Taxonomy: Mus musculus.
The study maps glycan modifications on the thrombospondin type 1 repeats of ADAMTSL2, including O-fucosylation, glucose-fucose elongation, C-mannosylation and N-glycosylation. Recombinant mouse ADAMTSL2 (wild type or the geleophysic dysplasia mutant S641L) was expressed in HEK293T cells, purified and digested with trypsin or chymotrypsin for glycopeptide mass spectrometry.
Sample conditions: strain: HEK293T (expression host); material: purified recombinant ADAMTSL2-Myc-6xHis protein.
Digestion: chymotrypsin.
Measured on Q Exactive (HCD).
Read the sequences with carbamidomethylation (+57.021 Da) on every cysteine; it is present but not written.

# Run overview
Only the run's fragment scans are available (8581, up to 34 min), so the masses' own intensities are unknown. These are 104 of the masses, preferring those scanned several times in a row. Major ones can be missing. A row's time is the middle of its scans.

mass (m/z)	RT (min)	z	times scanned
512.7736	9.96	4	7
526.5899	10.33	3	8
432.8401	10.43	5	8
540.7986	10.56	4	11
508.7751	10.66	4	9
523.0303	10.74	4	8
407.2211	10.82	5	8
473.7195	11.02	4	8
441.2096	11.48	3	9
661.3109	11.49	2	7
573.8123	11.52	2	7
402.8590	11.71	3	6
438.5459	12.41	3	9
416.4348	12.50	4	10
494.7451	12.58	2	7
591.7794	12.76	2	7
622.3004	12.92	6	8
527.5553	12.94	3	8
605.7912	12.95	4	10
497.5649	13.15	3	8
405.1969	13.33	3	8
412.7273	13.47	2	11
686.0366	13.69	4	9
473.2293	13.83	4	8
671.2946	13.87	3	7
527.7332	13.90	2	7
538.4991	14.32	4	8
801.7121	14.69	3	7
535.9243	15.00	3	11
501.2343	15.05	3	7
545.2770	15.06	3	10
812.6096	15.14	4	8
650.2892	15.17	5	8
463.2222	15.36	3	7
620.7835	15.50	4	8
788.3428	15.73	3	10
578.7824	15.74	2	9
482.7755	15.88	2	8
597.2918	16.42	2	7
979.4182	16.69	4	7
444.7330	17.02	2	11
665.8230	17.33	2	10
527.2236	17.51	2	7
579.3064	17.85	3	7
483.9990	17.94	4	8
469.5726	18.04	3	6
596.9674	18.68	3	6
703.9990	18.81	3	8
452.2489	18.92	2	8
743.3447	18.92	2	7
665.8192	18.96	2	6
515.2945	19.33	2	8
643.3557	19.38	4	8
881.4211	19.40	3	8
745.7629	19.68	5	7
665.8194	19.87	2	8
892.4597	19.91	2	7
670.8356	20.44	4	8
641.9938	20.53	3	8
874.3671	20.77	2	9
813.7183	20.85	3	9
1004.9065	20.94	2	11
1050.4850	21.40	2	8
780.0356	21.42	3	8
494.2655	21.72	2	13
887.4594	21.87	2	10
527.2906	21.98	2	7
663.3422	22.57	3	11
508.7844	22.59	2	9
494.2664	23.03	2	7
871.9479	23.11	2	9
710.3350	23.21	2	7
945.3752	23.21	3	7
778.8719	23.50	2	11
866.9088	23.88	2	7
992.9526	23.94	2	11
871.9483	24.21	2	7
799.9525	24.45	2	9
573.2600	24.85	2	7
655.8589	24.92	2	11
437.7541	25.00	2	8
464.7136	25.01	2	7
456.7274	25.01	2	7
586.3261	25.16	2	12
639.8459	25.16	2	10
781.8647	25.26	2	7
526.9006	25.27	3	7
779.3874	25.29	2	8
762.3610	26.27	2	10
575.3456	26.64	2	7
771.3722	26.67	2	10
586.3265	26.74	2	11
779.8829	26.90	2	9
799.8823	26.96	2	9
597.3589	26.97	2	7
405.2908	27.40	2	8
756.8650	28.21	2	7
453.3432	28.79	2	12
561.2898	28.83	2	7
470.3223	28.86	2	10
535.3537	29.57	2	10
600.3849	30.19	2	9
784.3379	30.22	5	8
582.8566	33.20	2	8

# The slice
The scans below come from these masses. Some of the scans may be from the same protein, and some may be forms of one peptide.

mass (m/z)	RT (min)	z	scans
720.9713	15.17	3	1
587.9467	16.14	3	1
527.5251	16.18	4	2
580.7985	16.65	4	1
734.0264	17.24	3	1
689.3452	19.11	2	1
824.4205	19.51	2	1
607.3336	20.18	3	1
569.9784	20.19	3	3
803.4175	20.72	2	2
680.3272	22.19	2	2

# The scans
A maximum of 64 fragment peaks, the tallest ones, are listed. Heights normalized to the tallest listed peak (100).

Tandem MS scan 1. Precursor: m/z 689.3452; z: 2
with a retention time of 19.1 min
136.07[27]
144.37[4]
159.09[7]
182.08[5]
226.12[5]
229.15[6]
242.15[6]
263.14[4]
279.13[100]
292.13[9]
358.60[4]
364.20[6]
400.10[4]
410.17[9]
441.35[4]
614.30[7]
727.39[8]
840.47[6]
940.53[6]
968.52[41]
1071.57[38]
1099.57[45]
Fragment ions:
| m/z | ion |
|---|---|
| 136.07 | imm(Y) |
| 182.08 | y1 |
| 242.15 | internal LQ |
| 279.13 | y2 |
| 364.20 | b6++ |
| 410.17 | y3 |
| 614.30 | b5 |
| 727.39 | b6 |
| 840.47 | b7 |
| 940.53 | a8 |
| 968.52 | b8 |
| 1071.57 | a9 |
| 1099.57 | b9 |
Top candidate: RNTQNLLQMPY
Match confidence: probable
Protein: Alpha-2-macroglobulin (A2M, Q7SIH1, Bos taurus), a common contaminant

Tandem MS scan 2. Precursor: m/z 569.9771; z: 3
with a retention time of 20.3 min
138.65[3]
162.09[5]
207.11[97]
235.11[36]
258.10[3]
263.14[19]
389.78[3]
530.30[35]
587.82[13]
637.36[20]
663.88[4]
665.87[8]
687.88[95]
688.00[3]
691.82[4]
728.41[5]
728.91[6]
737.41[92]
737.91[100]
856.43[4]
Fragment ions:
| m/z | ion |
|---|---|
| 207.11 | a2 |
| 235.11 | b2 |
| 263.14 | y2 |
| 530.30 | y9++ |
| 587.82 | y10++ |
| 637.36 | y11++ |
| 687.88 | y12++ |
| 737.41 | y13++ |
| 737.91 | y13++ iso1 |
Top candidate: SFVTVDSNLRRGIPF
Match confidence: probable
Protein: Alpha-2-macroglobulin (A2M, Q7SIH1, Bos taurus), a common contaminant

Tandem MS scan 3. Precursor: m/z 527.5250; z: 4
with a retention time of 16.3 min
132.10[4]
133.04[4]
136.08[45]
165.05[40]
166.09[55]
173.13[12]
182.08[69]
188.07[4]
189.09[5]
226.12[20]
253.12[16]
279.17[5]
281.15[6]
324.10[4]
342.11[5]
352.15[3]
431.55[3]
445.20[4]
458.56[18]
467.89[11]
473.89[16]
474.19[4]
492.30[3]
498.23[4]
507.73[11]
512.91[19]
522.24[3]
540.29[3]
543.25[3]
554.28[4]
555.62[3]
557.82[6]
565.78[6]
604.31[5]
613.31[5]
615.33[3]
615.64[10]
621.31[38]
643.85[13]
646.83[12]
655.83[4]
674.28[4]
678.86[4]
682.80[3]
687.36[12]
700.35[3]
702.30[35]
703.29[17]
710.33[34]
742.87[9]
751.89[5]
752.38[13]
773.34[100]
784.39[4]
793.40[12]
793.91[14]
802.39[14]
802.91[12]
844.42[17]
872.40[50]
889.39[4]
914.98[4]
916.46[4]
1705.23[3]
Fragment ions:
| m/z | ion |
|---|---|
| 166.09 | y1 |
| 279.17 | y2 |
| 492.30 | b8++ |
| 557.82 | b9++ |
| 643.85 | b11++ |
| 687.36 | b12++ |
| 742.87 | b13-H2O++ |
| 751.89 | b13++ |
| 793.40 | b14-H2O++ |
| 793.91 | b14-H2O++ iso1 |
Top candidate: RKKKIEEAMDGSETPQLF
Match confidence: probable
Protein: Splicing factor 3B subunit 2 (Sf3b2, Q3UJB0)

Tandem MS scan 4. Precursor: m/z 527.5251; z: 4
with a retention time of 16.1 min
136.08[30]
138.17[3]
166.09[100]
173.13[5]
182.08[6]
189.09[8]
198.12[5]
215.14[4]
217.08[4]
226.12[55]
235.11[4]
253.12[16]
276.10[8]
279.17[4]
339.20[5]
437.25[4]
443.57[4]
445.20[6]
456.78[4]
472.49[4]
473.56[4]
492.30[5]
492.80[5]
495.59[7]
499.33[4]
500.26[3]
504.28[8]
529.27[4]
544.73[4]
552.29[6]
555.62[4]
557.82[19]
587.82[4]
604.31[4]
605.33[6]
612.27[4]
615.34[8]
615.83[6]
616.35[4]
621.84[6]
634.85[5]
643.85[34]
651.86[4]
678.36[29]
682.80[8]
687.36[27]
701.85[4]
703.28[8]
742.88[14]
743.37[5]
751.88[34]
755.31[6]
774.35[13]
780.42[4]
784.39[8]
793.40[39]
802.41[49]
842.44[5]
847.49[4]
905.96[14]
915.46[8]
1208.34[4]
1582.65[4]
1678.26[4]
Same precursor as scan 3 and at about the same time. The peaks in common include scan 3's b8++, b9++, b11++, b12++, b13++, y1 and y2.
Fragment ions:
| m/z | ion |
|---|---|
| 166.09 | y1 |
| 189.09 | internal SE-CO |
| 198.12 | internal PQ-CO |
| 217.08 | internal SE |
| 226.12 | internal PQ |
| 279.17 | y2 |
| 339.20 | internal PQL |
| 456.78 | b7++ |
| 492.30 | b8++ |
| 492.80 | b8++ iso1 |
| 504.28 | y4 |
| 557.82 | b9++ |
| 605.33 | y5 |
| 615.34 | b10++ |
| 634.85 | b11-H2O++ |
| 643.85 | b11++ |
| 678.36 | b12-H2O++ |
| 687.36 | b12++ |
| 742.88 | b13-H2O++ |
| 743.37 | b13-NH3++ |
| 751.88 | b13++ |
| 793.40 | b14-H2O++ |
| 802.41 | b14++ |
| 842.44 | b15-NH3++ |
| 905.96 | b16-H2O++ |
Top candidate: RKKKIEEAMDGSETPQLF
Match confidence: confident
Protein: Splicing factor 3B subunit 2 (Sf3b2, Q3UJB0)

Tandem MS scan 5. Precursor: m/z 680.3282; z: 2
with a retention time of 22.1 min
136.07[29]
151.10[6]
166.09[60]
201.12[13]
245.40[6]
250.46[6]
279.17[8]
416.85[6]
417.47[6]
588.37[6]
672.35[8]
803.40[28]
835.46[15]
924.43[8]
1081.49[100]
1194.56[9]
Fragment ions:
| m/z | ion |
|---|---|
| 136.07 | imm(Y) |
| 166.09 | y1 |
| 279.17 | y2 |
| 672.35 | b6 |
| 803.40 | b7 |
| 1081.49 | b9 |
| 1194.56 | b10 |
Top candidate: KITAEEMYDIF
Match confidence: probable
Protein: Splicing factor 3B subunit 6 (Sf3b6, P59708)

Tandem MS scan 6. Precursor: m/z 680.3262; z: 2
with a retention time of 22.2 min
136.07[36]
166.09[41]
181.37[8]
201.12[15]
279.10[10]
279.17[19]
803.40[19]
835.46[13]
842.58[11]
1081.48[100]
Same precursor as scan 5 and at about the same time. Shared peaks include that scan's b7, b9, y1 and y2.
Fragment ions:
| m/z | ion |
|---|---|
| 136.07 | imm(Y) |
| 166.09 | y1 |
| 279.10 | internal YD |
| 279.17 | y2 |
| 803.40 | b7 |
| 1081.48 | b9 |
Top candidate: KITAEEMYDIF
Match confidence: probable
Protein: Splicing factor 3B subunit 6 (Sf3b6, P59708)

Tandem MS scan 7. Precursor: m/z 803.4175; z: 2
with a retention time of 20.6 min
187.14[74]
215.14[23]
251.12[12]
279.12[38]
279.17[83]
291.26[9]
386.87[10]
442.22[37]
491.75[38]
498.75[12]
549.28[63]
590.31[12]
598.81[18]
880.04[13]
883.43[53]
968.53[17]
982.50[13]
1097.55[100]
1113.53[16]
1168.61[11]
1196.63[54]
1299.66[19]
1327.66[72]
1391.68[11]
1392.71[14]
Fragment ions:
| m/z | ion |
|---|---|
| 187.14 | a2 |
| 215.14 | b2 |
| 251.12 | internal MF-CO |
| 279.12 | internal MF |
| 279.17 | y2 |
| 549.28 | b10++ |
| 598.81 | b11++ |
| 1097.55 | b10 |
| 1196.63 | b11 |
| 1327.66 | b12 |
| 1391.68 | y12 |
Top candidate: TLPRSPTSQEVMFL
Match confidence: probable
Protein: Alpha-2-macroglobulin (A2M, Q7SIH1, Bos taurus), a common contaminant

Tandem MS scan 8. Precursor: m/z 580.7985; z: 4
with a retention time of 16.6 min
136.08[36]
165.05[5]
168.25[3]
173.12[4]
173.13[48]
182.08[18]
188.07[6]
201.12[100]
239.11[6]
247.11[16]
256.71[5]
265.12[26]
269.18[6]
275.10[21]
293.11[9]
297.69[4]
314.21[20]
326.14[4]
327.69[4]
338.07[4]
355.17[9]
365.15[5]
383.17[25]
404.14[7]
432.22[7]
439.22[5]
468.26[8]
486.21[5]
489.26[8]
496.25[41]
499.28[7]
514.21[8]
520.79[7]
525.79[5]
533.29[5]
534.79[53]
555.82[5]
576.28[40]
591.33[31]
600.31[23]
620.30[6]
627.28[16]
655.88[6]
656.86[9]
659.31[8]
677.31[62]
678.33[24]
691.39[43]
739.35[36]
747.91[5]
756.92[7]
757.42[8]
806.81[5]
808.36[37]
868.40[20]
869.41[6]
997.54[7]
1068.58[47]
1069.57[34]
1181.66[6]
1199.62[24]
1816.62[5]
Fragment ions:
| m/z | ion |
|---|---|
| 136.08 | imm(Y) |
| 173.13 | a2 |
| 182.08 | y1 |
| 201.12 | b2 |
| 314.21 | b3 |
| 326.14 | internal STH |
| 383.17 | internal GSTH |
| 432.22 | y3 |
| 620.30 | y5 |
| 655.88 | b13++ |
| 659.31 | y6-H2O |
| 691.39 | b14++ |
| 747.91 | b15-H2O++ |
| 756.92 | b15++ |
| 757.42 | b15++ iso1 |
| 808.36 | y7 |
Top candidate: TVLPEKRTATVGGAMMGSTHIY
Match confidence: probable
Protein: Splicing factor 3B subunit 2 (Sf3b2, Q3UJB0)

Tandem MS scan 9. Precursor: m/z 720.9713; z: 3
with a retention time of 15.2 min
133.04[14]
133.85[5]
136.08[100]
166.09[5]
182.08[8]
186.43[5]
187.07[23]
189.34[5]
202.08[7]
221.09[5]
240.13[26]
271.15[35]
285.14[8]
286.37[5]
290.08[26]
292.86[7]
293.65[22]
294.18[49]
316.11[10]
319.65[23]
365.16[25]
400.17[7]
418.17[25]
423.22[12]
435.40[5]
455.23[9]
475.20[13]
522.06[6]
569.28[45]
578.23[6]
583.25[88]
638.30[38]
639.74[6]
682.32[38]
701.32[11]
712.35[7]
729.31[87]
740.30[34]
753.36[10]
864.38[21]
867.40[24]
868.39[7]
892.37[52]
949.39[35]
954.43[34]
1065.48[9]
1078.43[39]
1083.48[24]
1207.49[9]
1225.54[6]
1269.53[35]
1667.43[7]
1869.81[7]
Fragment ions:
| m/z | ion |
|---|---|
| 133.04 | imm(C(cam)) |
| 136.08 | imm(Y) |
| 166.09 | y1 |
| 187.07 | internal GE |
| 202.08 | internal SN |
| 221.09 | internal YG |
| 271.15 | b2 |
| 285.14 | b5++ |
| 290.08 | internal CE |
| 294.18 | y2 |
| 316.11 | internal GEE |
| 365.16 | b6++ |
| 400.17 | internal CEK-H2O |
| 418.17 | internal CEK |
| 423.22 | y3 |
| 455.23 | b4 |
| 475.20 | b8++ |
| 569.28 | b5 |
| 583.25 | y4 |
| 682.32 | y5 |
| 729.31 | b6 |
| 740.30 | b13++ |
| 753.36 | y6 |
| 864.38 | a7 |
| 867.40 | y7 |
| 892.37 | b7 |
| 949.39 | b8 |
| 954.43 | y8 |
| 1065.48 | y9-H2O |
| 1078.43 | b9 |
| 1083.48 | y9 |
| 1207.49 | b10 |
| 1269.53 | y11 |
Top candidate: RNPSNCYGEESNAVCEKF
Match confidence: confident
Protein: Alpha-2-macroglobulin (A2M, Q7SIH1, Bos taurus), a common contaminant

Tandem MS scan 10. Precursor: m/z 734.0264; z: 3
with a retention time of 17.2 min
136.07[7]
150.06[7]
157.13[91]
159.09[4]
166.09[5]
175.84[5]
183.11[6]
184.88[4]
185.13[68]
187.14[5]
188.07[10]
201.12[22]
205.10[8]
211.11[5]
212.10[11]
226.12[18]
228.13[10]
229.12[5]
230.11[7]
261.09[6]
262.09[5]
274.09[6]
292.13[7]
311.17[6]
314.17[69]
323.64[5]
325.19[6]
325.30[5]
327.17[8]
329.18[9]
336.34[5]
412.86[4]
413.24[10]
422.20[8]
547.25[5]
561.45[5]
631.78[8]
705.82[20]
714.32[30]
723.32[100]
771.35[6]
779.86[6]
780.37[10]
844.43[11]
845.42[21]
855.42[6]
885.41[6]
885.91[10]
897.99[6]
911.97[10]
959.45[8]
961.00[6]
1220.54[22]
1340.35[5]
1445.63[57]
Fragment ions:
| m/z | ion |
|---|---|
| 157.13 | a2 |
| 166.09 | y1 |
| 185.13 | b2 |
| 201.12 | internal EV-CO |
| 211.11 | internal EV-H2O |
| 212.10 | internal QT-H2O |
| 226.12 | internal PQ |
| 228.13 | internal VQ |
| 229.12 | internal EV |
| 230.11 | internal QT |
| 262.09 | internal TC |
| 311.17 | internal VQT-H2O |
| 314.17 | b3 |
| 327.17 | internal PQT |
| 329.18 | internal VQT |
| 413.24 | b4 |
| 714.32 | y13-H2O++ |
| 723.32 | y13++ |
| 771.35 | y14-NH3++ |
| 779.86 | y14++ |
| 844.43 | y8 |
| 855.42 | b16++ |
| 885.41 | y16-H2O++ |
| 885.91 | y16-NH3++ |
| 959.45 | y9 |
| 1220.54 | y11 |
| 1445.63 | y13 |
Top candidate: ALEVQTLPQTCDGPKAHTSF
Match confidence: confident
Protein: Alpha-2-macroglobulin (A2M, Q7SIH1, Bos taurus), a common contaminant

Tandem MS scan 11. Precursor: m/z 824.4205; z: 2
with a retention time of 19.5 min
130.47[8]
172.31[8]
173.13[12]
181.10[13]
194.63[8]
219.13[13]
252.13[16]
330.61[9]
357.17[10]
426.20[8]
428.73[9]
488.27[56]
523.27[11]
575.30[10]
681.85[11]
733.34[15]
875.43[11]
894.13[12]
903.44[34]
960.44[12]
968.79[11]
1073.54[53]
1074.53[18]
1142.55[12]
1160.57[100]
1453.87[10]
Fragment ions:
| m/z | ion |
|---|---|
| 219.13 | y2 |
| 357.17 | internal SPTA |
| 488.27 | y5 |
| 575.30 | y6 |
| 733.34 | b6 |
| 903.44 | b8 |
| 960.44 | b9 |
| 1073.54 | b10 |
| 1142.55 | b11-H2O |
| 1160.57 | b11 |
Top candidate: CLSRDTGLGLSPTASL
Match confidence: probable
Protein: Alpha-2-macroglobulin (A2M, Q7SIH1, Bos taurus), a common contaminant

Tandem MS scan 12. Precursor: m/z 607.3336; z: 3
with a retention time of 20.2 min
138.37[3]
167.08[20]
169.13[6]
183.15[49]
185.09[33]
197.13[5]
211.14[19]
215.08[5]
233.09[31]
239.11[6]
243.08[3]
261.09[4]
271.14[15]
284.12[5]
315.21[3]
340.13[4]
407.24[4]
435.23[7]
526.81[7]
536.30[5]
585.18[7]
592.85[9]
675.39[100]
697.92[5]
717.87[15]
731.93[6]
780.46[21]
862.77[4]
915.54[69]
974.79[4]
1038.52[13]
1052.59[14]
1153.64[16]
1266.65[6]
Fragment ions:
| m/z | ion |
|---|---|
| 169.13 | internal PV-CO |
| 183.15 | internal PL-CO |
| 197.13 | internal PV |
| 211.14 | internal PL |
| 233.09 | a2 |
| 239.11 | internal TH |
| 243.08 | b2-H2O |
| 261.09 | b2 |
| 340.13 | b3-H2O |
| 435.23 | internal PVTH |
| 526.81 | y9++ |
| 675.39 | y12++ |
| 731.93 | y13++ |
| 780.46 | y14++ |
| 915.54 | y8 |
| 1052.59 | y9 |
| 1153.64 | y10 |
Top candidate: EMPLPVTHPVVRNALF
Match confidence: probable
Protein: Alpha-2-macroglobulin (A2M, Q7SIH1, Bos taurus), a common contaminant

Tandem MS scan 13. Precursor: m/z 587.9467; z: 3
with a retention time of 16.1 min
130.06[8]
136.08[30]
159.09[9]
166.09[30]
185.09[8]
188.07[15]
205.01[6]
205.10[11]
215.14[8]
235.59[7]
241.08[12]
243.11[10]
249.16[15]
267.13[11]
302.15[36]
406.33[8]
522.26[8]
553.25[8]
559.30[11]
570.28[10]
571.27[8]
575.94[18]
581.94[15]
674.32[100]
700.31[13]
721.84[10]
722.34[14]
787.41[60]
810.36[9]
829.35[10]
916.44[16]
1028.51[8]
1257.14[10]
Fragment ions:
| m/z | ion |
|---|---|
| 159.09 | imm(W) |
| 205.10 | y1 |
| 302.15 | y2 |
| 559.30 | y4 |
| 570.28 | b5-H2O |
| 571.27 | b5-NH3 |
| 581.94 | p-H2O+++ |
| 674.32 | y5 |
| 700.31 | b6-NH3 |
| 721.84 | b12-H2O++ |
| 722.34 | b12-NH3++ |
| 787.41 | y6 |
| 829.35 | b7-NH3 |
| 916.44 | y7 |
Top candidate: QTKTEEEEIDRTPW
Match confidence: probable
Protein: Splicing factor 3B subunit 2 (Sf3b2, Q3UJB0)

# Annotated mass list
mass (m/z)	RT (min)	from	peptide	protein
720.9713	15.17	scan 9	RNPSNCYGEESNAVCEKF	A2M of Bos taurus, a contaminant
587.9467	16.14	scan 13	QTKTEEEEIDRTPW	Sf3b2
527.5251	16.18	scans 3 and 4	RKKKIEEAMDGSETPQLF	Sf3b2
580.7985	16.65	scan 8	TVLPEKRTATVGGAMMGSTHIY	Sf3b2
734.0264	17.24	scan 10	ALEVQTLPQTCDGPKAHTSF	A2M of Bos taurus, a contaminant
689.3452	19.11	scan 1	RNTQNLLQMPY	A2M of Bos taurus, a contaminant
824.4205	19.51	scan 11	CLSRDTGLGLSPTASL	A2M of Bos taurus, a contaminant
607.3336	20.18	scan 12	EMPLPVTHPVVRNALF	A2M of Bos taurus, a contaminant
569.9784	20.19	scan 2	SFVTVDSNLRRGIPF	A2M of Bos taurus, a contaminant
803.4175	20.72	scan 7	TLPRSPTSQEVMFL	A2M of Bos taurus, a contaminant
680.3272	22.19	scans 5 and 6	KITAEEMYDIF	Sf3b6

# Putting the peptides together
- Scans 1, 2, 7, 9, 10, 11 and 12: 7 peptides of Alpha-2-macroglobulin (A2M, Q7SIH1, Bos taurus), a common contaminant. These scans cover residues 90-103, 273-290, 351-365, 773-788, 997-1007, 1148-1163 and 1379-1398 of its 1510 residues.
- Scans 3, 4, 8 and 13: 3 peptides of Splicing factor 3B subunit 2 (Sf3b2, Q3UJB0). These scans cover residues 678-691 and 750-789 of its 878 residues.